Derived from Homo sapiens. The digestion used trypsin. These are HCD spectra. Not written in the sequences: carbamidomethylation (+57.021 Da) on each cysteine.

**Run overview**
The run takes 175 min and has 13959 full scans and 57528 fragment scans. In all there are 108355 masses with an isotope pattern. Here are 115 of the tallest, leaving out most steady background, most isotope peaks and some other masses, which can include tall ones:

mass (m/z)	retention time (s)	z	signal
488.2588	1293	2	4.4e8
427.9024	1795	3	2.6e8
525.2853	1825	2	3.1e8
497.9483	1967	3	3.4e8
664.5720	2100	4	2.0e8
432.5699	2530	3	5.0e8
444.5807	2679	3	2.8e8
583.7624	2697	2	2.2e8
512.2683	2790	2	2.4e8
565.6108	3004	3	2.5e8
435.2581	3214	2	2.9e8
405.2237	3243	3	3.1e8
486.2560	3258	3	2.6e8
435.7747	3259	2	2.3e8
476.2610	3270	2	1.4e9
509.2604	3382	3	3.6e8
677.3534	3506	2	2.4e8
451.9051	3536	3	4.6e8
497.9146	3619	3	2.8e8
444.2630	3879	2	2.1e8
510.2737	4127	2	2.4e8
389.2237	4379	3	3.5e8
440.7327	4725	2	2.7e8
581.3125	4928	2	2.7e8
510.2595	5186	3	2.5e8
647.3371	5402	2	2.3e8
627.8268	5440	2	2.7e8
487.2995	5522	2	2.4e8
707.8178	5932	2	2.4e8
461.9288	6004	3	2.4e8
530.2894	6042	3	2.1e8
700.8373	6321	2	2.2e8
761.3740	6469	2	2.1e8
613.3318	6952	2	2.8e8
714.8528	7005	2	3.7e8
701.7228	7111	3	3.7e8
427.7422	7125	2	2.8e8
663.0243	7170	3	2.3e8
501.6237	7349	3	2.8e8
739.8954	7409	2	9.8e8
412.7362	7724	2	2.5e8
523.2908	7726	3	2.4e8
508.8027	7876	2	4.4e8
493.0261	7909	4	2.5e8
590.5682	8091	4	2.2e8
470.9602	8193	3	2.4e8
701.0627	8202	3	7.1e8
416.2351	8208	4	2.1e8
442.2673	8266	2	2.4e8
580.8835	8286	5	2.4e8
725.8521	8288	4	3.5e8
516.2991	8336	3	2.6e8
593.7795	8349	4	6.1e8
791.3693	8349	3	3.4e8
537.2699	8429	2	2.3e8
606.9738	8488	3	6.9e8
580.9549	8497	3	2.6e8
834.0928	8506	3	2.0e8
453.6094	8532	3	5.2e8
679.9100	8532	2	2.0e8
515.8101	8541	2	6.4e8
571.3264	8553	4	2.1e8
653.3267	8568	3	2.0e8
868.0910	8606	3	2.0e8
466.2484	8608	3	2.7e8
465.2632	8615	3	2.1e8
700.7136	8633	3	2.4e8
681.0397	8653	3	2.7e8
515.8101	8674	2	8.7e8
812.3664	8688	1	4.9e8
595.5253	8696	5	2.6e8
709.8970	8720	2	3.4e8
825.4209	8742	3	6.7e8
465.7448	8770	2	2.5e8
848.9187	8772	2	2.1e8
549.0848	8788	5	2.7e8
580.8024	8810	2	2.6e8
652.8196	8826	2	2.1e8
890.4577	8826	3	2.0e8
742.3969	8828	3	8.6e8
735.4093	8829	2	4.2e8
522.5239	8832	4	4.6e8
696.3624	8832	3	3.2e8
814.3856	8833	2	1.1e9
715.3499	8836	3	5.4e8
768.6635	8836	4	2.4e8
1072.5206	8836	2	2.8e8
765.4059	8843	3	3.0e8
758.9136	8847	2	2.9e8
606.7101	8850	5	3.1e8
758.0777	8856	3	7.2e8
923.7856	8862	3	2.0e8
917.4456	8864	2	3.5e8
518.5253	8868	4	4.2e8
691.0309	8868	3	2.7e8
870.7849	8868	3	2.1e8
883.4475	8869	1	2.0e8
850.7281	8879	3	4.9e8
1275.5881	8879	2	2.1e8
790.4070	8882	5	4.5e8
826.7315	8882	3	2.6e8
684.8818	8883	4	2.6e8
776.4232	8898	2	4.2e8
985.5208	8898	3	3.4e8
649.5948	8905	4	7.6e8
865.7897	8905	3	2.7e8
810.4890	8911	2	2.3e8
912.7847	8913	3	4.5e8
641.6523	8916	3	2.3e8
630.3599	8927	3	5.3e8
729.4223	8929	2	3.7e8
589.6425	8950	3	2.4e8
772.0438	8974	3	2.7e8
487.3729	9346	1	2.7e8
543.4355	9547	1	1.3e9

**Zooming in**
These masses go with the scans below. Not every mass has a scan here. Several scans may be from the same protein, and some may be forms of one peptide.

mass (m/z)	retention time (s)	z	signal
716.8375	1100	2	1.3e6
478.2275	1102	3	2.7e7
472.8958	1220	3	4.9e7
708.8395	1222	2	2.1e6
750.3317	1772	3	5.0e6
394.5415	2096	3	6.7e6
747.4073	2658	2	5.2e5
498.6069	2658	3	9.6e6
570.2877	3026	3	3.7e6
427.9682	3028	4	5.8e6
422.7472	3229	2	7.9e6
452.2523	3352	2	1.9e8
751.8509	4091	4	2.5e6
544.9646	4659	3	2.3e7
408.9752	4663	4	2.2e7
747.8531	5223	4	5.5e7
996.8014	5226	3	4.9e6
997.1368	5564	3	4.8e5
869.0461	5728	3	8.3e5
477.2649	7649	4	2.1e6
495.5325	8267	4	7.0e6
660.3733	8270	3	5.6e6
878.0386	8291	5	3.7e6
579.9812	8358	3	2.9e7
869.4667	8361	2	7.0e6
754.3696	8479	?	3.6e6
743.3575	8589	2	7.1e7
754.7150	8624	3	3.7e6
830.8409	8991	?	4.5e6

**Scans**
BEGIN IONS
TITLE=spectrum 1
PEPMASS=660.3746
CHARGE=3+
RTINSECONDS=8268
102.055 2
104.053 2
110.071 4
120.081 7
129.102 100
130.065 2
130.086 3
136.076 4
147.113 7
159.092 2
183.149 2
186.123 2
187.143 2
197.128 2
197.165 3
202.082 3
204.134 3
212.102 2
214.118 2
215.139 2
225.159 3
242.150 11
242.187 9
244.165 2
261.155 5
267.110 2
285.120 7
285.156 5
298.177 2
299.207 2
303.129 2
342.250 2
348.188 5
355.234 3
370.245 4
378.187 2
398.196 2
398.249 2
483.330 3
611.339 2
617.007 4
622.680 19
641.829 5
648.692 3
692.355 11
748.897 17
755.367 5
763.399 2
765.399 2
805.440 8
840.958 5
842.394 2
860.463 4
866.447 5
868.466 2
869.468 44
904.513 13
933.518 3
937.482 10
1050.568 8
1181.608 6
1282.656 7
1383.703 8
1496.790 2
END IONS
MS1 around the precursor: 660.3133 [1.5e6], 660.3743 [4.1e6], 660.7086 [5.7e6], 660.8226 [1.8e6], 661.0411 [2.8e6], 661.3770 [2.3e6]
Best candidate: LKGAILTTMLATRNFSGGK
How sure: 99%
Ion assignments: imm. M (104.053) | imm. F (120.081) | y1-H2O (129.102) | y1-NH3 (130.086) | y1 (147.113) | y2-H2O (186.123) | internal-LT-CO (187.143) | internal-LT-H2O (197.128) | internal-SGG (202.082) | y2 (204.134) | internal-LT (215.139) | b2-NH3 (225.159) | internal-GAI (242.150) | b2 (242.187) | y3 (261.155) | b3 (299.207) | a4 (342.250) | y4 (348.188) | internal-GAIL (355.234) | b4 (370.245) | b5 (483.330) | y18^3 (622.680) | y12^2 (641.829) | y13^2 (692.355) | y14^2 (748.897) | y7 (765.399) | y15^2 (805.440) | y16^2 (840.958) | y17-H2O^2 (860.463) | y8 (866.447) | y17^2 (869.468) | y18^2 (933.518) | y9 (937.482) | y10 (1050.568) | y11 (1181.608) | y12 (1282.656) | y13 (1383.703) | y14 (1496.790)

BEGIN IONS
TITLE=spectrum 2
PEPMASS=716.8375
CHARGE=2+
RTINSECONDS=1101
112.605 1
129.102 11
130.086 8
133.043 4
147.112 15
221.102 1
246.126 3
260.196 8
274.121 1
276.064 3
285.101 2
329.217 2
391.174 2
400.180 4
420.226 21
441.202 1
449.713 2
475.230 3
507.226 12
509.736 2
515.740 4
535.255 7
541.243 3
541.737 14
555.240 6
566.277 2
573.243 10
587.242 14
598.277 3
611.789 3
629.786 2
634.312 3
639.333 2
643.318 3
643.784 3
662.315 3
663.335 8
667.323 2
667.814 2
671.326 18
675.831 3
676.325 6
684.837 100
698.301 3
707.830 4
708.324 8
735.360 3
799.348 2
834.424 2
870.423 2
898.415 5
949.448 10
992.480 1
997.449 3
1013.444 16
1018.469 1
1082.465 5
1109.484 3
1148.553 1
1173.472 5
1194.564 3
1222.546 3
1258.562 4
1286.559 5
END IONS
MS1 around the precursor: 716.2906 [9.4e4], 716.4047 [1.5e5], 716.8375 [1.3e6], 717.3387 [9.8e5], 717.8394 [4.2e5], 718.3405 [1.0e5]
Best candidate: M(ox)HRQETVDCLK
How sure: 99%
Ion assignments: y1-H2O (129.102) | y1-NH3 (130.086) | imm. C(cam) (133.043) | y1 (147.112) | b2-CH4SO (221.102) | y2 (260.196) | b2 (285.101) | b6-H2O^2 (391.174) | b6^2 (400.180) | y3 (420.226) | b3 (441.202) | b7^2 (449.713) | b8^2 (507.226) | y4 (535.255) | y9-NH3^2 (566.277) | b9^2 (587.242) | y10^2 (643.318) | b10^2 (643.784) | precursor-CH4SO^2 (684.837) | b5 (698.301) | precursor-H2O^2 (707.830) | precursor-NH3^2 (708.324) | b6 (799.348) | b7-CH4SO (834.424) | a7 (870.423) | b7 (898.415) | b8-CH4SO (949.448) | b8 (1013.444) | b9 (1173.472) | a10 (1258.562) | b10 (1286.559)

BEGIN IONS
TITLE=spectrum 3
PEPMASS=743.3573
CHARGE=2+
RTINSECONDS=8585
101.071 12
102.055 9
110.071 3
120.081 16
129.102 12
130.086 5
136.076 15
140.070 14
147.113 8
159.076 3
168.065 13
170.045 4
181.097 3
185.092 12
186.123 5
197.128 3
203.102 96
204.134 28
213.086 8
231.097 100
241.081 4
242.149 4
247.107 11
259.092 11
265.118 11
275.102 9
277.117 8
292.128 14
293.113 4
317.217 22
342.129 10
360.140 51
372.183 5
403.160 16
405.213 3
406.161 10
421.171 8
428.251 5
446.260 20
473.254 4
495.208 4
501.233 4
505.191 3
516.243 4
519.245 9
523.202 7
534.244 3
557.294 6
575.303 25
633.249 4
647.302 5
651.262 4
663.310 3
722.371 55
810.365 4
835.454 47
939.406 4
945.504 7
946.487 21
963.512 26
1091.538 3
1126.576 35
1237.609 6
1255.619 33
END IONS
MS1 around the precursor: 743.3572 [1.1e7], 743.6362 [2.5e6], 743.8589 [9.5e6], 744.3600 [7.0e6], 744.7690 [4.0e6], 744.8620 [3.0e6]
Best candidate: TEEYQLFEELGK
How sure: 99%
Ion assignments: imm. Q (101.071) | imm. E (102.055) | imm. F (120.081) | y1-H2O (129.102) | y1-NH3 (130.086) | imm. Y (136.076) | y1 (147.113) | y2-H2O (186.123) | a2 (203.102) | y2 (204.134) | b2-H2O (213.086) | b2 (231.097) | internal-EE-H2O (241.081) | internal-QL (242.149) | internal-EE (259.092) | internal-EY-CO (265.118) | internal-EY-H2O (275.102) | internal-FE (277.117) | internal-YQ (292.128) | internal-EY (293.113) | y3 (317.217) | b3-H2O (342.129) | b3 (360.140) | internal-EYQ-H2O (403.160) | internal-YQL (405.213) | internal-FEE (406.161) | internal-EYQ (421.171) | y4-H2O (428.251) | y4 (446.260) | y8-H2O^2 (473.254) | a4 (495.208) | b4-H2O (505.191) | internal-LFEE (519.245) | b4 (523.202) | y5-H2O (557.294) | y5 (575.303) | b5-H2O (633.249) | b5 (651.262) | y6 (722.371) | y7 (835.454) | y8-H2O (945.504) | y8-NH3 (946.487) | y8 (963.512) | y9 (1126.576) | y10-H2O (1237.609) | y10 (1255.619)

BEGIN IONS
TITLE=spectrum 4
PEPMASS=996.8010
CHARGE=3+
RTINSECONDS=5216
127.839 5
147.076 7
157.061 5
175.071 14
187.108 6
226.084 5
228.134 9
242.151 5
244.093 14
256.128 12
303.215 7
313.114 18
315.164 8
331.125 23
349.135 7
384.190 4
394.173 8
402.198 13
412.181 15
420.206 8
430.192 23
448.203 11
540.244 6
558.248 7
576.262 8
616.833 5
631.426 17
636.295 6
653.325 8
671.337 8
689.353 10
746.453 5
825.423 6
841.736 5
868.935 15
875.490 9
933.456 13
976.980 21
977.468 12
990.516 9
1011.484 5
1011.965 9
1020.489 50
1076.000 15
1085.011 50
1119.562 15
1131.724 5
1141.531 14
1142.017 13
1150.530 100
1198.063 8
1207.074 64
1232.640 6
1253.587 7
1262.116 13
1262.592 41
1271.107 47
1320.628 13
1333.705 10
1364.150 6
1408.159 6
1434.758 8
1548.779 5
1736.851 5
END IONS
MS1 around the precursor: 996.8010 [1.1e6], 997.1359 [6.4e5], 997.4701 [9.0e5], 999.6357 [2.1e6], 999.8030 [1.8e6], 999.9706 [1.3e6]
Best candidate: SSSSVQLMESSESTNTTIEDEDTKVRK
How sure: 99%
Ion assignments: a2 (147.076) | b2-H2O (157.061) | b2 (175.071) | internal-SV (187.108) | internal-VQ (228.134) | internal-QL (242.151) | b3-H2O (244.093) | y2 (303.215) | internal-SVQ (315.164) | b4-H2O (331.125) | b4 (349.135) | internal-SSVQ (402.198) | a5 (420.206) | b5-H2O (430.192) | b5 (448.203) | b6-H2O (558.248) | b6 (576.262) | y10^2 (616.833) | y5 (631.426) | b7-H2O (671.337) | b7 (689.353) | y6 (746.453) | y14^2 (825.423) | y15^2 (868.935) | y7 (875.490) | y16^2 (933.456) | y17^2 (976.980) | y8 (990.516) | y18-H2O^2 (1011.484) | y18-NH3^2 (1011.965) | y18^2 (1020.489) | y19-H2O^2 (1076.000) | y19^2 (1085.011) | y9 (1119.562) | y20-H2O^2 (1141.531) | y20-NH3^2 (1142.017) | y20^2 (1150.530) | y21-H2O^2 (1198.063) | y21^2 (1207.074) | y10 (1232.640) | y22-H2O^2 (1262.116) | y22-NH3^2 (1262.592) | y22^2 (1271.107) | y23^2 (1320.628) | y11 (1333.705) | y24^2 (1364.150) | y12 (1434.758) | y13 (1548.779) | y15 (1736.851)

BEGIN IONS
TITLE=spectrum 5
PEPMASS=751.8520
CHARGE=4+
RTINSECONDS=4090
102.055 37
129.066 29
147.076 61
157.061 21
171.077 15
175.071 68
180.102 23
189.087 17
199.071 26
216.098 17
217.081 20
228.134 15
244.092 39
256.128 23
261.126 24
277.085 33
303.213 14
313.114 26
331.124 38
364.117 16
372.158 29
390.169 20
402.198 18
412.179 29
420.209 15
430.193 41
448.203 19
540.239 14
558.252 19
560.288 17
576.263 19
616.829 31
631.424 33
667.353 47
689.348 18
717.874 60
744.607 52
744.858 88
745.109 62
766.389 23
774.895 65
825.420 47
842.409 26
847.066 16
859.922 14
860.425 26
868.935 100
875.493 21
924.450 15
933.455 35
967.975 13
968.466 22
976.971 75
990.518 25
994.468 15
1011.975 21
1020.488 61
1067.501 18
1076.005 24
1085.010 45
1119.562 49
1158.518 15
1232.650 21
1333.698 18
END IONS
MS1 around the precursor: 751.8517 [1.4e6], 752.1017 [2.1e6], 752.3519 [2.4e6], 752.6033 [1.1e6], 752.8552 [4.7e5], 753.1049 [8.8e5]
Compared with scan 4, this peptide measures about 16.00 Da heavier. The peaks in common include that scan's y10^2, y11, y14^2, y15^2, y16^2, y17^2, y18^2 and y19^2. Moved by the same mass, divided by the ion's charge: that scan's y20^2 to 1158.518.
Best candidate: SSSSVQLM(ox)ESSESTNTTIEDEDTKVRK
How sure: 99%
Ion assignments: imm. E (102.055) | a2 (147.076) | b2-H2O (157.061) | internal-ST-H2O (171.077) | b2 (175.071) | internal-ST (189.087) | internal-ES-H2O (199.071) | internal-TN (216.098) | internal-ES (217.081) | internal-VQ (228.134) | b3-H2O (244.092) | internal-LM(ox) (261.126) | internal-M(ox)E (277.085) | y2 (303.213) | b4-H2O (331.124) | internal-M(ox)ES (364.117) | internal-LM(ox)E-H2O (372.158) | internal-LM(ox)E (390.169) | internal-SSVQ (402.198) | a5 (420.209) | b5-H2O (430.193) | b5 (448.203) | b6-H2O (558.252) | y9^2 (560.288) | b6 (576.263) | y10^2 (616.829) | y5 (631.424) | y11^2 (667.353) | b7 (689.348) | y12^2 (717.874) | y13-NH3^2 (766.389) | y13^2 (774.895) | y14^2 (825.420) | y15-H2O^2 (859.922) | y15-NH3^2 (860.425) | y15^2 (868.935) | y7 (875.493) | y16-H2O^2 (924.450) | y16^2 (933.455) | y17-H2O^2 (967.975) | y17-NH3^2 (968.466) | y17^2 (976.971) | y8 (990.518) | y18-NH3^2 (1011.975) | y18^2 (1020.488) | y19-H2O^2 (1076.005) | y19^2 (1085.010) | y9 (1119.562) | y20^2 (1158.518) | y10 (1232.650) | y11 (1333.698)

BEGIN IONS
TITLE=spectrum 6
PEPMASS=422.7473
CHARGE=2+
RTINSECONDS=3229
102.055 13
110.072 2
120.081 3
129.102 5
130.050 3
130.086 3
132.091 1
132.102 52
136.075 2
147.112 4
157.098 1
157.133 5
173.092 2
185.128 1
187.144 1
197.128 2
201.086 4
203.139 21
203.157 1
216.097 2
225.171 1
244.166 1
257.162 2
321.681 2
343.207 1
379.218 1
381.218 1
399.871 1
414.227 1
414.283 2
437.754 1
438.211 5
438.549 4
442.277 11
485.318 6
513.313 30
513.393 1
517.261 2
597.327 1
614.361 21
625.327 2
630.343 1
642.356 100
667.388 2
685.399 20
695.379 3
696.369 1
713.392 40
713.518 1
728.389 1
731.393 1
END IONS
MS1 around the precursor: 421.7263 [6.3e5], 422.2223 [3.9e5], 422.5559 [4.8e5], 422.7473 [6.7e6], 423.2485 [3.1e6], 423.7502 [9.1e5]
Best candidate: RITAAEAL
How sure: 95%
Ion assignments: imm. E (102.055) | y1 (132.102) | internal-TA (173.092) | y2-H2O (185.128) | internal-AE (201.086) | y2 (203.139) | b5^2 (257.162) | b6^2 (321.681) | a4 (414.283) | b4 (442.277) | a5 (485.318) | b5 (513.313) | a6 (614.361) | b6-NH3 (625.327) | b6 (642.356) | a7 (685.399) | b7-H2O (695.379) | b7-NH3 (696.369) | b7 (713.392)

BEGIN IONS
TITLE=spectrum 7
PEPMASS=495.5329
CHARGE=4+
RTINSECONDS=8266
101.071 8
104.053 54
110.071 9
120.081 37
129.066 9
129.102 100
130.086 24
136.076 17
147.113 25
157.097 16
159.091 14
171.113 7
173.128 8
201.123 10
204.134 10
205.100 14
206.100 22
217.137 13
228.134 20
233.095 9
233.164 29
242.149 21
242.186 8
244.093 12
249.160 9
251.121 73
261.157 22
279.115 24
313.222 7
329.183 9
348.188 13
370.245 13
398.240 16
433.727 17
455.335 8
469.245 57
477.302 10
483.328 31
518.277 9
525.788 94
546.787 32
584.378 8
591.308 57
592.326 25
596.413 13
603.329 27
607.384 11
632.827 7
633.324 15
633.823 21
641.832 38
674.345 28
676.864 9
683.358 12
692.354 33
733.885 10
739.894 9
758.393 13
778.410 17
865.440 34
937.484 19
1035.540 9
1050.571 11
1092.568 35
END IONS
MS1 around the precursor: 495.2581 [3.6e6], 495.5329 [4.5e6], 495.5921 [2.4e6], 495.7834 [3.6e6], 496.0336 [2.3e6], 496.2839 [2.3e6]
Same neutral mass as scan 1, at another charge and at about the same time. Shared peaks include that scan's y1, y2, y3, y4, y9, y10, y12^2 and y13^2.
Best candidate: LKGAILTTMLATRNFSGGK
How sure: 99%
Ion assignments: internal-GA-CO (101.071) | imm. M (104.053) | imm. F (120.081) | internal-GA (129.066) | y1-H2O (129.102) | y1-NH3 (130.086) | y1 (147.113) | y2 (204.134) | internal-TM-CO (205.100) | internal-TM (233.095) | b5-H2O^2 (233.164) | internal-GAI (242.149) | b2 (242.186) | y3 (261.157) | y4 (348.188) | b4 (370.245) | y8^2 (433.727) | a5 (455.335) | y9^2 (469.245) | b5 (483.328) | y10^2 (525.788) | y11^2 (591.308) | b6 (596.413) | y12-H2O^2 (632.827) | y12-NH3^2 (633.324) | y12-NH3^2 iso1 (633.823) | y12^2 (641.832) | y13^2 (692.354) | y14-H2O^2 (739.894) | y9 (937.484) | y10 (1050.571)
Probable second peptide in the scan: MFIGGLSWDTTKK (3+), giving b2 (279.115) | y4 (477.302) | y5 (592.326) | y6 (778.410) | y7 (865.440) | y9 (1035.540) | y10 (1092.568)

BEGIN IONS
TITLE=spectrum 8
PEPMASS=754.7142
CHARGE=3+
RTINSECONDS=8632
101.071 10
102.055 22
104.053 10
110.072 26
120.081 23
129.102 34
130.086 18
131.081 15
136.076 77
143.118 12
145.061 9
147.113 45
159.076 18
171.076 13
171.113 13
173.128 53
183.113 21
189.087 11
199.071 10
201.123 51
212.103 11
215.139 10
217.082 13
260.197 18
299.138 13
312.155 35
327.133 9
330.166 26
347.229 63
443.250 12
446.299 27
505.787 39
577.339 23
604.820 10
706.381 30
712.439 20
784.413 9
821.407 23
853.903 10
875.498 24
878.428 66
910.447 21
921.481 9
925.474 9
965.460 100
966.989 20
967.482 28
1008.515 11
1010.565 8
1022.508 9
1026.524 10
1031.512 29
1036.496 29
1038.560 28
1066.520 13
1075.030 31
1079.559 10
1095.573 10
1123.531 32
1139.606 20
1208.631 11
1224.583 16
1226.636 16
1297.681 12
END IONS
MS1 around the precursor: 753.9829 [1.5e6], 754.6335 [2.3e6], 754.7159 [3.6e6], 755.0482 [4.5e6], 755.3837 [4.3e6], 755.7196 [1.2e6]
Best candidate: LSELLRYYTSASGDEMVSLK
How sure: 99%
Ion assignments: imm. E (102.055) | imm. M (104.053) | y1-H2O (129.102) | y1-NH3 (130.086) | internal-SA-CO (131.081) | imm. Y (136.076) | internal-SG (145.061) | y1 (147.113) | internal-SA (159.076) | internal-TS-H2O (171.076) | a2 (173.128) | b2-H2O (183.113) | internal-TS (189.087) | internal-SE-H2O (199.071) | b2 (201.123) | y4-NH3^2 (215.139) | internal-SE (217.082) | y2 (260.197) | internal-YY-CO (299.138) | b3-H2O (312.155) | internal-YY (327.133) | b3 (330.166) | y3 (347.229) | b4 (443.250) | y4 (446.299) | y5 (577.339) | b10-H2O^2 (604.820) | y6 (706.381) | b6 (712.439) | y7 (821.407) | y15^2 (853.903) | b7 (875.498) | y8 (878.428) | y16^2 (910.447) | y9 (965.460) | y17^2 (966.989) | a8 (1010.565) | y18-H2O^2 (1022.508) | y18^2 (1031.512) | y10 (1036.496) | b8 (1038.560) | y19-NH3^2 (1066.520) | y19^2 (1075.030) | y11 (1123.531) | b9 (1139.606) | b10-H2O (1208.631) | y12 (1224.583) | b10 (1226.636) | b11 (1297.681)

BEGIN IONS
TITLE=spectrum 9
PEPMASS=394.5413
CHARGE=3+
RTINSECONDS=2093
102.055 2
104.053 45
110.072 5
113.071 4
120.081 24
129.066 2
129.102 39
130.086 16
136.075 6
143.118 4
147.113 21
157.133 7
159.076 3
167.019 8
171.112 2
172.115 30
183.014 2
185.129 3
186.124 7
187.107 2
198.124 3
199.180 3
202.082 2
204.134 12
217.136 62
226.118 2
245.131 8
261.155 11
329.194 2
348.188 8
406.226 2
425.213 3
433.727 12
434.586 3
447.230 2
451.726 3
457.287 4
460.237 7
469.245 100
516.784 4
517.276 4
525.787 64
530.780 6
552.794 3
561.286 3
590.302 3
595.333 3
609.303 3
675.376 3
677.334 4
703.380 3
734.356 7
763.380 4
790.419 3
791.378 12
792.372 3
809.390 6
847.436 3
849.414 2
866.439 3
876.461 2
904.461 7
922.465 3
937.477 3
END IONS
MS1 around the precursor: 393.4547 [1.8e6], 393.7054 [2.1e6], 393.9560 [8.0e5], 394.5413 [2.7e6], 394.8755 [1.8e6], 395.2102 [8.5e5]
Compared with scan 1, the neutral mass is about 797.50 Da lighter. Recurring here: scan 1's y1, y2, y3, y4, y8 and y9.
Best candidate: MLATRNFSGGK
How sure: 99%
Ion assignments: imm. M (104.053) | imm. F (120.081) | y1-H2O (129.102) | y1-NH3 (130.086) | y1 (147.113) | internal-LA-CO (157.133) | internal-LA (185.129) | y2-H2O (186.124) | y2-NH3 (187.107) | internal-SGG (202.082) | y2 (204.134) | a2 (217.136) | b2 (245.131) | y3 (261.155) | internal-ATR (329.194) | y4 (348.188) | y8-NH3^2 (425.213) | y8^2 (433.727) | y9-H2O^2 (460.237) | y9^2 (469.245) | y10-H2O^2 (516.784) | y10-NH3^2 (517.276) | y10^2 (525.787) | y6 (609.303) | y8-NH3 (849.414) | y8 (866.439) | y9 (937.477)

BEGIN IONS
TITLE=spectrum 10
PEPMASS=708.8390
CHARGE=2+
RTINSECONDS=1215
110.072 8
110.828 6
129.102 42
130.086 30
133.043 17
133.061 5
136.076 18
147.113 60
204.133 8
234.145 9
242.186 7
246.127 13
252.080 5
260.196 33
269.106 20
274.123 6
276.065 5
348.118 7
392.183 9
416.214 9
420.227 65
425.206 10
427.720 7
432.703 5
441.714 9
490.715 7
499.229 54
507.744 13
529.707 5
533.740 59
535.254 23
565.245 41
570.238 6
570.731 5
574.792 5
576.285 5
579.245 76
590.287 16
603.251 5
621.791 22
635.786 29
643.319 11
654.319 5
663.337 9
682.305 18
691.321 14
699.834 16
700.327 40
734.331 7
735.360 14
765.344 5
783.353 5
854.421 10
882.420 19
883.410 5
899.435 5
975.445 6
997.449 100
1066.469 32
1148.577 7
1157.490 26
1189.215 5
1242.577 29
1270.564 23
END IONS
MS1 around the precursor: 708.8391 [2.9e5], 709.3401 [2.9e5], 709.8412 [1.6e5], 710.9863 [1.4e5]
Relative to scan 2, this peptide measures about 16.00 Da lighter. Shared peaks include that scan's y1, y2, y3, y4 and y10^2. Shifted by that mass, divided by the ion's charge: scan 2's b2 to 269.106, b3 to 425.206, b5 to 682.305, b6 to 783.353, b6^2 to 392.183.
Best candidate: MHRQETVDCLK
How sure: 99%
Ion assignments: imm. H (110.072) | y1-H2O (129.102) | y1-NH3 (130.086) | imm. C(cam) (133.043) | y1 (147.113) | y2-H2O (242.186) | internal-CL-CO (246.127) | y2 (260.196) | b2 (269.106) | internal-CL (274.123) | internal-DC (276.065) | b6^2 (392.183) | y3 (420.227) | b3 (425.206) | y7^2 (432.703) | b7^2 (441.714) | b8-NH3^2 (490.715) | b8^2 (499.229) | y4 (535.254) | b9-H2O^2 (570.238) | b9-NH3^2 (570.731) | y9^2 (574.792) | b9^2 (579.245) | b10^2 (635.786) | y10^2 (643.319) | b5 (682.305) | precursor-H2O^2 (699.834) | precursor-NH3^2 (700.327) | y6 (735.360) | b6-H2O (765.344) | b6 (783.353) | b7 (882.420) | y8-NH3 (975.445) | b8 (997.449) | y9 (1148.577) | b9 (1157.490) | a10 (1242.577) | b10 (1270.564)

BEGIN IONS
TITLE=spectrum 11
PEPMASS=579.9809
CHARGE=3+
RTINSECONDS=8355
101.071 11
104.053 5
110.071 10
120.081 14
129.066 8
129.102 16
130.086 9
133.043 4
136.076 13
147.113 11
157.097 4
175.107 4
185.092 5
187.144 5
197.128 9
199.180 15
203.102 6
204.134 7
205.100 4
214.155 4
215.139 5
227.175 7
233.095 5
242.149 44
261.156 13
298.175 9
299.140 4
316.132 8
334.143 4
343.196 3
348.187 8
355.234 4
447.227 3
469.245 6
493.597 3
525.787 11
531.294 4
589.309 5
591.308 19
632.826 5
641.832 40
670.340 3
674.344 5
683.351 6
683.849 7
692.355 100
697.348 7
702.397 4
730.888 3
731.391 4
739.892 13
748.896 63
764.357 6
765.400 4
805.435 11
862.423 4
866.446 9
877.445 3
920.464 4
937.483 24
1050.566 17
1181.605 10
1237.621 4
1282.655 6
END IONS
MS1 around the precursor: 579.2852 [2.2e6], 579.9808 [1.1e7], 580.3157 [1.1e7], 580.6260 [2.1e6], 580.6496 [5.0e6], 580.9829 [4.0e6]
Relative to scan 1, this peptide measures about 241.18 Da lighter. Shared peaks include scan 1's y9, y10, y11, y12, y12^2, y13^2, y14^2 and y15^2. Moved by the same mass: scan 1's b4 to 129.066 (b2 here), b5 to 242.149 (b3 here).
Best candidate: GAILTTMLATRNFSGGK
How sure: 99%
Ion assignments: a2 (101.071) | imm. M (104.053) | imm. F (120.081) | b2 (129.066) | y1-H2O (129.102) | y1-NH3 (130.086) | y1 (147.113) | internal-TT-CO (175.107) | internal-TT-H2O (185.092) | internal-LT-CO (187.144) | internal-LT-H2O (197.128) | internal-IL-CO (199.180) | internal-TT (203.102) | y2 (204.134) | internal-TM-CO (205.100) | a3 (214.155) | internal-LT (215.139) | internal-IL (227.175) | internal-TM (233.095) | b3 (242.149) | y3 (261.156) | internal-TTM-H2O (316.132) | internal-TTM (334.143) | y4 (348.187) | b4 (355.234) | internal-LTTM (447.227) | y9^2 (469.245) | y10^2 (525.787) | y11^2 (591.308) | y12-H2O^2 (632.826) | y12^2 (641.832) | y13-H2O^2 (683.351) | y13-H2O^2 iso1 (683.849) | y13^2 (692.355) | b14-NH3^2 (730.888) | b14-NH3^2 iso1 (731.391) | y14-H2O^2 (739.892) | y14^2 (748.896) | y7 (765.400) | y15^2 (805.435) | y8 (866.446) | y9-NH3 (920.464) | y9 (937.483) | y10 (1050.566) | y11 (1181.605) | y12 (1282.655)

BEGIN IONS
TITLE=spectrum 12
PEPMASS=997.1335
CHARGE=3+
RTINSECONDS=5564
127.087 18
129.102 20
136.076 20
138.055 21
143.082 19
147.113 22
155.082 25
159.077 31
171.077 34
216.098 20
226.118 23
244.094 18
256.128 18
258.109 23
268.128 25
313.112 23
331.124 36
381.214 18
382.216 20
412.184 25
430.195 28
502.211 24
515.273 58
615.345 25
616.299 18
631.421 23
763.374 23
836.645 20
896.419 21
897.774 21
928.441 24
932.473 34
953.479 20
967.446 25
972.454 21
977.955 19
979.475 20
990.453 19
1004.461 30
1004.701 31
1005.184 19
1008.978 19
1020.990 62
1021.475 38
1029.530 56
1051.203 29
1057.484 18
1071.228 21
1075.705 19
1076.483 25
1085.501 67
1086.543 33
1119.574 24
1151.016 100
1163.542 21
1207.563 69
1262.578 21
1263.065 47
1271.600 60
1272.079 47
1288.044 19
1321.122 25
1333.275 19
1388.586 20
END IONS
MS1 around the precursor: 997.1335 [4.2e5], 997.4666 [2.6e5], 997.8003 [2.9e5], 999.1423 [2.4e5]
Compared with scan 4, this peptide measures about 1.00 Da heavier. Recurring here: that scan's y5 and y9. Shifted by that mass, divided by the ion's charge: scan 4's y18^2 to 1020.990, y19^2 to 1085.501, y20^2 to 1151.016, y21^2 to 1207.563, y22^2 to 1271.600.
Best candidate: SSSSVQLMESSESTN(deam)TTIEDEDTKVRK
How sure: 70%
Not ruled out: none of these, 30%
Ion assignments: y1-H2O (129.102) | y1 (147.113) | b3-H2O (244.094) | b4-H2O (331.124) | b5-H2O (430.195) | y5 (631.421) | y18^2 (1020.990) | y19-H2O^2 (1076.483) | y19^2 (1085.501) | y9 (1119.574) | y20^2 (1151.016) | y21^2 (1207.563) | y22-H2O^2 (1262.578) | y22-NH3^2 (1263.065) | y22^2 (1271.600) | y23^2 (1321.122)

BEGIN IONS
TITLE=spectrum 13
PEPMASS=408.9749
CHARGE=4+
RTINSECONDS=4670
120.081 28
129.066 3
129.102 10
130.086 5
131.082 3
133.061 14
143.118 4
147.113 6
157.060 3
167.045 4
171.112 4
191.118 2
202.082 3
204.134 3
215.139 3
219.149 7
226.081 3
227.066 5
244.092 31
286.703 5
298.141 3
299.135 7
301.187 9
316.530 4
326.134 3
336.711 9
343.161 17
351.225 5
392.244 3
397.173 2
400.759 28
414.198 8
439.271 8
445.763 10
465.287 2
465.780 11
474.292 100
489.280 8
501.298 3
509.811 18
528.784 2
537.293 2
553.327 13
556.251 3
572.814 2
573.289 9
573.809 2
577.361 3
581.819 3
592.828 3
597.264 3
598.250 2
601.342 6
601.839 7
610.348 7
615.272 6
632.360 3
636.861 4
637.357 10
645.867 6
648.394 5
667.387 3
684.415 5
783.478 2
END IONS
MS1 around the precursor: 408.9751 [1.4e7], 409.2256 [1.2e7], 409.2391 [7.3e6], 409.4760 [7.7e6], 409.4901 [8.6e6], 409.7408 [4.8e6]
Best candidate: DQVANSAFVERLRK
How sure: 99%
Ion assignments: imm. F (120.081) | y1-H2O (129.102) | y1-NH3 (130.086) | internal-VA-CO (143.118) | y1 (147.113) | internal-VA (171.112) | internal-NS (202.082) | b2-H2O (226.081) | b2-NH3 (227.066) | b2 (244.092) | y4^2 (286.703) | y7^3 (316.530) | b3-NH3 (326.134) | b3 (343.161) | y5^2 (351.225) | y6-NH3^2 (392.244) | b4-NH3 (397.173) | y6^2 (400.759) | b4 (414.198) | y7-H2O^2 (465.287) | y7-NH3^2 (465.780) | y7^2 (474.292) | y8-NH3^2 (501.298) | y8^2 (509.811) | y9^2 (553.327) | b6-H2O (597.264) | b6-NH3 (598.250) | y10-H2O^2 (601.342) | y10-NH3^2 (601.839) | y10^2 (610.348) | b6 (615.272) | y11-H2O^2 (636.861) | y11-NH3^2 (637.357) | y11^2 (645.867) | y5-NH3 (684.415) | y6-NH3 (783.478)

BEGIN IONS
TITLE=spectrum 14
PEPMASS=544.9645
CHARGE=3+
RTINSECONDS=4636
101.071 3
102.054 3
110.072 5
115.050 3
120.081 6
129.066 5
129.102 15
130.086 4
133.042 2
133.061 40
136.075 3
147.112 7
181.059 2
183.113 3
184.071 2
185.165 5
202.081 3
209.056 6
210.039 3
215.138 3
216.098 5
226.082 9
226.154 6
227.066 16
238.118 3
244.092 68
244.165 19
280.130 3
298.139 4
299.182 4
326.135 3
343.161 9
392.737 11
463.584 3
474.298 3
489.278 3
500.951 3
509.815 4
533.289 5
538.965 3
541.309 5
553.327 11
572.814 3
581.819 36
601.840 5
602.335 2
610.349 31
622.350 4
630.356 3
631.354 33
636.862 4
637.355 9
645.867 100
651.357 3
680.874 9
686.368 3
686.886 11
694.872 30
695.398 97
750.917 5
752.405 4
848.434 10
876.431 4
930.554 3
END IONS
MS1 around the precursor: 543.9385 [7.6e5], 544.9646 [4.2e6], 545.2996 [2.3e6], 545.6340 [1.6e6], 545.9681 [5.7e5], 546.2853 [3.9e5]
Same neutral mass as scan 13, in a different charge state. Recurring here: that scan's b2, b3, y1, y8^2, y9^2, y10^2 and y11^2.
Best candidate: DQVANSAFVERLRK
How sure: 99%
Ion assignments: imm. Q (101.071) | imm. E (102.054) | imm. F (120.081) | y1-H2O (129.102) | y1-NH3 (130.086) | y1 (147.112) | internal-NS-H2O (184.071) | internal-NS (202.081) | a2 (216.098) | b2-H2O (226.082) | b2-NH3 (227.066) | b2 (244.092) | b3-NH3 (326.135) | b3 (343.161) | y8^2 (509.815) | precursor-H2O^3 (538.965) | y9^2 (553.327) | y10-NH3^2 (601.840) | y10^2 (610.349) | y11-H2O^2 (636.862) | y11-NH3^2 (637.355) | y11^2 (645.867) | y12-NH3^2 (686.886) | y12^2 (695.398) | y13-NH3^2 (750.917) | y7-NH3 (930.554)

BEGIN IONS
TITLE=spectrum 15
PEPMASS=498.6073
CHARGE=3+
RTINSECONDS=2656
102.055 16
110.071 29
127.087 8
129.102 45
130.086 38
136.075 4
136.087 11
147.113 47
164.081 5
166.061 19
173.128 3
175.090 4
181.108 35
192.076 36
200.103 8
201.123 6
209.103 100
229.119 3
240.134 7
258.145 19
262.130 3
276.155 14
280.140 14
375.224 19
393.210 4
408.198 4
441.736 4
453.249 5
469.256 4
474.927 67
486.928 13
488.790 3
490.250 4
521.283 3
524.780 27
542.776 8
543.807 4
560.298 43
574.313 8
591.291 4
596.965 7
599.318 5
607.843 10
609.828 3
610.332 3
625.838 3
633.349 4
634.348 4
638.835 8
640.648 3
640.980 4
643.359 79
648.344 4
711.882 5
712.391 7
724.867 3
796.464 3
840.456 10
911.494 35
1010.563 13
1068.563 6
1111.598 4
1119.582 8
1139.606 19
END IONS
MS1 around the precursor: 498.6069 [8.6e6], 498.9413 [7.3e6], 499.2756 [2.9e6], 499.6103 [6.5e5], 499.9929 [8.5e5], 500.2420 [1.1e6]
Best candidate: AHAQLVREVDVEK
How sure: 99%
Ion assignments: imm. E (102.055) | imm. H (110.071) | y1-H2O (129.102) | y1-NH3 (130.086) | y1 (147.113) | a2 (181.108) | internal-AQ (200.103) | internal-EV-CO (201.123) | b2 (209.103) | internal-EV (229.119) | y2-H2O (258.145) | b3-H2O (262.130) | y2 (276.155) | b3 (280.140) | y3 (375.224) | b4 (408.198) | b8^2 (453.249) | y12^3 (474.927) | y4 (490.250) | b5 (521.283) | y9^2 (543.807) | b10^2 (560.298) | y10^2 (607.843) | b11^2 (609.828) | b11^2 iso1 (610.332) | y11-H2O^2 (634.348) | y11^2 (643.359) | y12^2 (711.882) | b10 (1119.582)

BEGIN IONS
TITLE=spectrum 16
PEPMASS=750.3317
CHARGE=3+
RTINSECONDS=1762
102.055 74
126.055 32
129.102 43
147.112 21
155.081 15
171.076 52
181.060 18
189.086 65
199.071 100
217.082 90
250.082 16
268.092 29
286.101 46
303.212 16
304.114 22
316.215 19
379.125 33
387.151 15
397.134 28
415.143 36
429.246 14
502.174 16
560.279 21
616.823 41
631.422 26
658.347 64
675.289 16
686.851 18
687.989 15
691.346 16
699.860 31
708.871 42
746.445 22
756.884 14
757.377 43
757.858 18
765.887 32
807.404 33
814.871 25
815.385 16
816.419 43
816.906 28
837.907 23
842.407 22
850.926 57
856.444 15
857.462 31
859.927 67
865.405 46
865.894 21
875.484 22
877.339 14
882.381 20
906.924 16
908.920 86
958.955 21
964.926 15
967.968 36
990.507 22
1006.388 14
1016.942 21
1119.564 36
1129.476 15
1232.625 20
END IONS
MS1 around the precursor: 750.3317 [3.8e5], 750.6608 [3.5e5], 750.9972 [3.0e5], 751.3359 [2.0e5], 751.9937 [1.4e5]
Relative to scan 4, the neutral mass is about 739.41 Da lighter. Shared peaks include scan 4's y2, y5, y6, y7, y8, y9, y10 and y10^2.
Best candidate: ESSESTNTT(ph)IEDEDTKVRK
How sure: 75%
Not ruled out: ESSESTNT(ph)TIEDEDTKVRK, 25%
Ion assignments for the leading candidate: a1 (102.055) | y1-H2O (129.102) | y1 (147.112) | a2 (189.086) | b2-H2O (199.071) | b2 (217.082) | b3-H2O (286.101) | y2 (303.212) | b3 (304.114) | y5^2 (316.215) | b4-H2O (415.143) | y7-H2O^2 (429.246) | b5-H2O (502.174) | y9^2 (560.279) | y10^2 (616.823) | y5 (631.422) | y11-H3PO4^2 (658.347) | y12-H3PO4^2 (708.871) | y6 (746.445) | y12^2 (757.858) | y13-H3PO4^2 (765.887) | y13^2 (814.871) | y14-H3PO4^2 (816.419) | y7-H2O (857.462) | y15-H3PO4^2 (859.927) | y14^2 (865.405) | y7 (875.484) | y15^2 (908.920) | y16-NH3^2 (964.926) | y17-H3PO4^2 (967.968) | y8 (990.507) | y17^2 (1016.942) | y9 (1119.564) | y10 (1232.625)

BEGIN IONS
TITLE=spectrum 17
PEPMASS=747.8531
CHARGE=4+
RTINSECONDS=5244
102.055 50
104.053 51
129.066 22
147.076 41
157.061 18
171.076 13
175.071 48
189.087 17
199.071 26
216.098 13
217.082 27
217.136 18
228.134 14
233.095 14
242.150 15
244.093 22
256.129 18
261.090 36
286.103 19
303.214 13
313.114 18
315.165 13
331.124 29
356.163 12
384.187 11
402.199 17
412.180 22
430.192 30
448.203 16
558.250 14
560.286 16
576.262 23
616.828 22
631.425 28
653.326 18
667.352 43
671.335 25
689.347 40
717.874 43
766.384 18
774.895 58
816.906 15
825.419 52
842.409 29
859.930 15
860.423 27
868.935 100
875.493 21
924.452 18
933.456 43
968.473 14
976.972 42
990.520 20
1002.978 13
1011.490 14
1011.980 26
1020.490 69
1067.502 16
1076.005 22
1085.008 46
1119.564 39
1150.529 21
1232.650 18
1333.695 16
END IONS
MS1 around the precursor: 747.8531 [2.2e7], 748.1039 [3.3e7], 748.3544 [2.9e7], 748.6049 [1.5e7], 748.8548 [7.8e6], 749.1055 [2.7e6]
The same neutral mass as scan 4, at another charge and at about the same time. Shared peaks include scan 4's y11, y14^2, y15^2, y16^2, y17^2, y18^2, y19^2 and y20^2.
Best candidate: SSSSVQLMESSESTNTTIEDEDTKVRK
How sure: 99%
Ion assignments: imm. E (102.055) | imm. M (104.053) | a2 (147.076) | b2-H2O (157.061) | internal-ST-H2O (171.076) | b2 (175.071) | internal-ST (189.087) | internal-ES-H2O (199.071) | internal-TN (216.098) | internal-ES (217.082) | internal-VQ (228.134) | internal-ME-CO (233.095) | internal-QL (242.150) | b3-H2O (244.093) | internal-ME (261.090) | y2 (303.214) | internal-SVQ (315.165) | b4-H2O (331.124) | internal-SSVQ (402.199) | b5-H2O (430.192) | b5 (448.203) | b6-H2O (558.250) | y9^2 (560.286) | b6 (576.262) | y10^2 (616.828) | y5 (631.425) | y11^2 (667.352) | b7-H2O (671.335) | b7 (689.347) | y12^2 (717.874) | y13-NH3^2 (766.384) | y13^2 (774.895) | y14-NH3^2 (816.906) | y14^2 (825.419) | y15-H2O^2 (859.930) | y15-NH3^2 (860.423) | y15^2 (868.935) | y7 (875.493) | y16-H2O^2 (924.452) | y16^2 (933.456) | y17^2 (976.972) | y8 (990.520) | y18-H2O^2 (1011.490) | y18-NH3^2 (1011.980) | y18^2 (1020.490) | y19-H2O^2 (1076.005) | y19^2 (1085.008) | y9 (1119.564) | y20^2 (1150.529) | y10 (1232.650) | y11 (1333.695)

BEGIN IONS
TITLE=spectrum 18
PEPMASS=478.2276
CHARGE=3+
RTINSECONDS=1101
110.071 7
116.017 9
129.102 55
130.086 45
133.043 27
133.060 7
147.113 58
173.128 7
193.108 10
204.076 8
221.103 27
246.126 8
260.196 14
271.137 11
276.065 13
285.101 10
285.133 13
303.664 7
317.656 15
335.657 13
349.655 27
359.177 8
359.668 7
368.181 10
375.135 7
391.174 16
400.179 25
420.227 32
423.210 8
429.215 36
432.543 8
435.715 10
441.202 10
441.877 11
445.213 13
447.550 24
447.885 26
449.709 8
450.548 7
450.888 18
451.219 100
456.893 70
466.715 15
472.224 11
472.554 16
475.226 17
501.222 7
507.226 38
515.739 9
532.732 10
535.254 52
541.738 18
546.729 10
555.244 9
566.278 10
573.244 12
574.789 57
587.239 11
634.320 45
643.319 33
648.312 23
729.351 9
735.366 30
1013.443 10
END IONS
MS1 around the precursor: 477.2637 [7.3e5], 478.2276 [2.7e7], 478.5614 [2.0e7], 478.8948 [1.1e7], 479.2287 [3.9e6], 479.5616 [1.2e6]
Same neutral mass as scan 2, at another charge and at about the same time. The peaks in common include that scan's b8, b8^2, b9^2, y1, y2, y3, y4 and y10^2.
Best candidate: M(ox)HRQETVDCLK
How sure: 99%
Ion assignments: imm. H (110.071) | y1-H2O (129.102) | y1-NH3 (130.086) | imm. C(cam) (133.043) | y1 (147.113) | b3^2 (221.103) | y2 (260.196) | internal-DC (276.065) | b2 (285.101) | b4^2 (285.133) | b5^2 (349.655) | internal-VDC (375.135) | b6-H2O^2 (391.174) | b6^2 (400.179) | y3 (420.227) | y10^3 (429.215) | b3 (441.202) | b7^2 (449.709) | precursor-CH4SO^3 (456.893) | precursor-H2O^3 (472.224) | precursor-NH3^3 (472.554) | b8^2 (507.226) | y4 (535.254) | y9-NH3^2 (566.278) | y9^2 (574.789) | b9^2 (587.239) | y5 (634.320) | y10^2 (643.319) | y6 (735.366) | b8 (1013.443)

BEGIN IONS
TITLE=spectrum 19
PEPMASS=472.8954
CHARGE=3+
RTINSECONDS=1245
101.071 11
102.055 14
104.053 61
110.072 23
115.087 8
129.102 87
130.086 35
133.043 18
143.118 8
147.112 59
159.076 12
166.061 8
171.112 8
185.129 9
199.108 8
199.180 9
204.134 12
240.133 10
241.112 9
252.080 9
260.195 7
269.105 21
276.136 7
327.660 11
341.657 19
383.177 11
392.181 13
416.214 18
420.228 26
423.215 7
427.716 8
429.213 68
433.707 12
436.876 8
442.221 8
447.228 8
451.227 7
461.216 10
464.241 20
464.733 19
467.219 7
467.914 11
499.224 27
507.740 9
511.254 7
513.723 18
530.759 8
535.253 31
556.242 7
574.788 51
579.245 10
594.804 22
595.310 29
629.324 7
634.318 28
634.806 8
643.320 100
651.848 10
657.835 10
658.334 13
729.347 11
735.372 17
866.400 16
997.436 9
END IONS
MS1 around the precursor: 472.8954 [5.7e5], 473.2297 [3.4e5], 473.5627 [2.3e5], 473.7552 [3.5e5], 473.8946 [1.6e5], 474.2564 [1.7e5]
Same neutral mass as scan 10, at another charge and at about the same time. Recurring here: that scan's b9^2, y1, y2, y3, y4, y6, y9^2 and y10^2.
Best candidate: MHRQETVDCLK
How sure: 99%
Ion assignments: imm. Q (101.071) | imm. E (102.055) | imm. M (104.053) | imm. H (110.072) | y1-H2O (129.102) | y1-NH3 (130.086) | imm. C(cam) (133.043) | y1 (147.112) | a2 (241.112) | y2 (260.195) | b2 (269.105) | b5^2 (341.657) | b6-H2O^2 (383.177) | b6^2 (392.181) | y3 (420.228) | y10^3 (429.213) | precursor-NH3^3 (467.219) | b8^2 (499.224) | y4 (535.253) | y9^2 (574.788) | b9^2 (579.245) | y5 (634.318) | y10-NH3^2 (634.806) | y10^2 (643.320) | y6 (735.372) | b8 (997.436)

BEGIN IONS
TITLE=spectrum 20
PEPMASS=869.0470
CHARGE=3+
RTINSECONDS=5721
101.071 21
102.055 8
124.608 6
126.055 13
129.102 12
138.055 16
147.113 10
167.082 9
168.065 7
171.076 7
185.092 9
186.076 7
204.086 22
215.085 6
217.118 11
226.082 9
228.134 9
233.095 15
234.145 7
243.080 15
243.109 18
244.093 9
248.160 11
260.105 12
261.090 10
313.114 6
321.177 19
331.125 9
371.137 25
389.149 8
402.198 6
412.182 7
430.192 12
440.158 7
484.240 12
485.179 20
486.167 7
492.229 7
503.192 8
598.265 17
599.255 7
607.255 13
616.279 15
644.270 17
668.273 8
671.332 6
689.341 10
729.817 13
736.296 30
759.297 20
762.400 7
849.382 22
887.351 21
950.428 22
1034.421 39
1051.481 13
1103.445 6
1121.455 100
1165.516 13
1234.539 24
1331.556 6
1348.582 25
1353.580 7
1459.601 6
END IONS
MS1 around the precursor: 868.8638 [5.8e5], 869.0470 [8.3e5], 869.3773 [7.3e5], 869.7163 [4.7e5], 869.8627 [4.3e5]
Against scan 4, the neutral mass is about 383.26 Da lighter. Shared peaks include that scan's b7. Shifted by that mass: scan 4's y5 to 248.160 (y2 here), y7 to 492.229 (y4 here), y8 to 607.255 (y5 here), y9 to 736.296 (y6 here), y10 to 849.382 (y7 here).
Best candidate: SSSSVQLMESSESTNTTIEDEDTK
How sure: 90%
Ion assignments: imm. Q (101.071) | imm. E (102.055) | y1-H2O (129.102) | y1 (147.113) | b3-H2O (244.093) | y2 (248.160) | b4-H2O (331.125) | internal-SSVQ (402.198) | b5-H2O (430.192) | y4 (492.229) | y5 (607.255) | b7-H2O (671.332) | b7 (689.341) | y6 (736.296) | y7 (849.382) | y8 (950.428) | y9 (1051.481) | y10 (1165.516)
Probable second peptide in the scan: EMQNLSFQDCYSSK (2+), giving y2 (234.145) | b2 (261.090) | y3 (321.177) | b3 (389.149) | y4 (484.240) | b4 (503.192) | y5 (644.270) | y6 (759.297) | y7 (887.351) | y8 (1034.421) | y9 (1121.455) | y10 (1234.539) | y11 (1348.582)

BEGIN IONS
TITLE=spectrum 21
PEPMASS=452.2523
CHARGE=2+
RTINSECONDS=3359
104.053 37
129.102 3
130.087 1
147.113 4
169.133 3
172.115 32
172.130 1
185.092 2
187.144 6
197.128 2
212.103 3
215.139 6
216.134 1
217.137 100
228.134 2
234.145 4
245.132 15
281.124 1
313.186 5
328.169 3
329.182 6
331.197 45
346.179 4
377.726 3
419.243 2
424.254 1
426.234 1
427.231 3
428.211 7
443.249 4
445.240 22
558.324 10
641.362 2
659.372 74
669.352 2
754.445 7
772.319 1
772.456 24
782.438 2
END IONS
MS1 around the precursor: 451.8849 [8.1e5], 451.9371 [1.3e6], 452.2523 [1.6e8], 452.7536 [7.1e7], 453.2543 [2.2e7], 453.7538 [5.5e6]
Best candidate: MLTINPSK
How sure: 99%
Ion assignments: imm. M (104.053) | y1-H2O (129.102) | y1-NH3 (130.087) | y1 (147.113) | internal-PS (185.092) | internal-LT-CO (187.144) | internal-LT-H2O (197.128) | internal-NP (212.103) | internal-LT (215.139) | y2-H2O (216.134) | a2 (217.137) | internal-IN (228.134) | y2 (234.145) | b2 (245.132) | y3-H2O (313.186) | b3-H2O (328.169) | internal-TIN (329.182) | y3 (331.197) | b3 (346.179) | y7-H2O^2 (377.726) | internal-TINP (426.234) | y4-H2O (427.231) | y4-NH3 (428.211) | precursor-H2O^2 (443.249) | y4 (445.240) | y5 (558.324) | y6-H2O (641.362) | y6 (659.372) | y7-H2O (754.445) | y7 (772.456)

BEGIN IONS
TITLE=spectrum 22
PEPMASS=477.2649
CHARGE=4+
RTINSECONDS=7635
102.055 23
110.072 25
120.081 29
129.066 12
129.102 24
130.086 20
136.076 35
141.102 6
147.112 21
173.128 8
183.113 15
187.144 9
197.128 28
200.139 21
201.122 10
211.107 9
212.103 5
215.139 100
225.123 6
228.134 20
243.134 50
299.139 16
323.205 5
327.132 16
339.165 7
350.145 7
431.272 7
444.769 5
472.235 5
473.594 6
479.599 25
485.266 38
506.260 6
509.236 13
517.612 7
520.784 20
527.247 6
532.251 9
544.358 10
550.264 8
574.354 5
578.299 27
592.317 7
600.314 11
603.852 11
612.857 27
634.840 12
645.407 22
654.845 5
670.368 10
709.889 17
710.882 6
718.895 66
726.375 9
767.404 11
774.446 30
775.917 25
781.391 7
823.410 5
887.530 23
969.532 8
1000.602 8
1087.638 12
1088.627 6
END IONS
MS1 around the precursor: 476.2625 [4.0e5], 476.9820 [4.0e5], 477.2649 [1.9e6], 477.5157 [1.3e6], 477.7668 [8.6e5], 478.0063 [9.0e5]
Best candidate: LEINPDHSIIETLRQK
How sure: 99%
Ion assignments: imm. E (102.055) | imm. H (110.072) | y1-H2O (129.102) | y1-NH3 (130.086) | y1 (147.112) | internal-SI-CO (173.128) | internal-SI-H2O (183.113) | internal-IN-CO (200.139) | internal-SI (201.122) | internal-NP (212.103) | a2 (215.139) | b2-H2O (225.123) | internal-IN (228.134) | b2 (243.134) | y5^2 (323.205) | internal-NPD (327.132) | internal-PDH (350.145) | y3 (431.272) | y12^3 (479.599) | y13^3 (517.612) | y4 (544.358) | internal-PDHSI (550.264) | y10-H2O^2 (603.852) | y10^2 (612.857) | y5 (645.407) | y11^2 (670.368) | y12-H2O^2 (709.889) | y12^2 (718.895) | y13-NH3^2 (767.404) | y6 (774.446) | y13^2 (775.917) | y7 (887.530) | y9 (1087.638)

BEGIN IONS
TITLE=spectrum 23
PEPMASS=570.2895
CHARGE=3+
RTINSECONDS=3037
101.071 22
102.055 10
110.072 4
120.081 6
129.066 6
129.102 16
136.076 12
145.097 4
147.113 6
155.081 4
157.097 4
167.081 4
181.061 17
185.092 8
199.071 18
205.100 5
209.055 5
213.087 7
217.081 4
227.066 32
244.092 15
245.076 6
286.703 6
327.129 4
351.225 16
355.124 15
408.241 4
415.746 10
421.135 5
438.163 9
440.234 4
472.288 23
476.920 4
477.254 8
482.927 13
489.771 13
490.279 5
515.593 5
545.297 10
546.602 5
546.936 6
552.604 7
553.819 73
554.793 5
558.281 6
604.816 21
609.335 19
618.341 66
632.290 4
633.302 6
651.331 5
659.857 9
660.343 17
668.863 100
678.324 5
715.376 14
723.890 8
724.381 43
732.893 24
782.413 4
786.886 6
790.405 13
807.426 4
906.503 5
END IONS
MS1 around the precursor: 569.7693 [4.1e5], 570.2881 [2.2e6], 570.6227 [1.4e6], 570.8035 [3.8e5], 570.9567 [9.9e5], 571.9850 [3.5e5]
Best candidate: EDQTEYLEERRIK
How sure: 99%
Ion assignments: imm. Q (101.071) | a1 (102.055) | y1-H2O (129.102) | imm. Y (136.076) | y1 (147.113) | a2 (217.081) | b2-H2O (227.066) | internal-DQ (244.092) | b2 (245.076) | y4^2 (286.703) | y5^2 (351.225) | b3-H2O (355.124) | y6^2 (415.746) | y7^2 (472.288) | y8^2 (553.819) | y9-H2O^2 (609.335) | y9^2 (618.341) | y10-H2O^2 (659.857) | y10^2 (668.863) | y11-H2O^2 (723.890) | y11-NH3^2 (724.381) | y11^2 (732.893) | y12^2 (790.405)

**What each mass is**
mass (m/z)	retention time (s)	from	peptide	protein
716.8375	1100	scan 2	M(ox)HRQETVDCLK	CAMK2A (or a close relative)
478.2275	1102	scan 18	M(ox)HRQETVDCLK	CAMK2A (or a close relative)
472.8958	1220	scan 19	MHRQETVDCLK	CAMK2A (or a close relative)
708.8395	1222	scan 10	MHRQETVDCLK	CAMK2A (or a close relative)
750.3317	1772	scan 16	ESSESTNTT(ph)IEDEDTKVRK (site uncertain)	CAMK2A
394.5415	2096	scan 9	MLATRNFSGGK	CAMK2A
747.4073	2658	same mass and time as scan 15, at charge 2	AHAQLVREVDVEK	GNAQ
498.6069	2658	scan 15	AHAQLVREVDVEK	GNAQ
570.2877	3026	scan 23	EDQTEYLEERRIK	HSP90AA1
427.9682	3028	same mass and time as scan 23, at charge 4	EDQTEYLEERRIK	HSP90AA1
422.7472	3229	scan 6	RITAAEAL	CAMK2A
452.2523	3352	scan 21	MLTINPSK	CAMK2A
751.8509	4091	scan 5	SSSSVQLM(ox)ESSESTNTTIEDEDTKVRK	a variant or close relative of CAMK2A
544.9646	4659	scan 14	DQVANSAFVERLRK	HSP90AA1
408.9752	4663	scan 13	DQVANSAFVERLRK	HSP90AA1
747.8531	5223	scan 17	SSSSVQLMESSESTNTTIEDEDTKVRK	a variant or close relative of CAMK2A
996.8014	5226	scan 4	SSSSVQLMESSESTNTTIEDEDTKVRK	a variant or close relative of CAMK2A
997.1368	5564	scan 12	SSSSVQLMESSESTN(deam)TTIEDEDTKVRK (uncertain)	a variant or close relative of CAMK2A, if the peptide is right
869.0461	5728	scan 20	SSSSVQLMESSESTNTTIEDEDTK	a variant or close relative of CAMK2A
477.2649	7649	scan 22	LEINPDHSIIETLRQK	HSP90AA1
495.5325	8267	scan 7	LKGAILTTMLATRNFSGGK	CAMK2A
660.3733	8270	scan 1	LKGAILTTMLATRNFSGGK	CAMK2A
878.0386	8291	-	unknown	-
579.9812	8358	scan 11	GAILTTMLATRNFSGGK	CAMK2A
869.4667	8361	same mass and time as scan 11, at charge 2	GAILTTMLATRNFSGGK	CAMK2A
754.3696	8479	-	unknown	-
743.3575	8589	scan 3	TEEYQLFEELGK	CAMK2A
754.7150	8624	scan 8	LSELLRYYTSASGDEMVSLK	HSP90AA1
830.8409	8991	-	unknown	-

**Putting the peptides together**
- Scans 1, 2, 3, 4, 5, 6, 7, 9, 10, 11, 16, 17, 18, 19, 20 and 21: 10 peptides of Calcium/calmodulin-dependent protein kinase type II subunit alpha (CAMK2A, Q9UQM7) or of its close relatives. Scan 12 may belong here too.
- Scans 8, 13, 14, 22 and 23: 4 peptides of Heat shock protein HSP 90-alpha (HSP90AA1, P07900). These scans cover residues 192-204, 459-478, 500-513 and 634-649 of its 732 residues.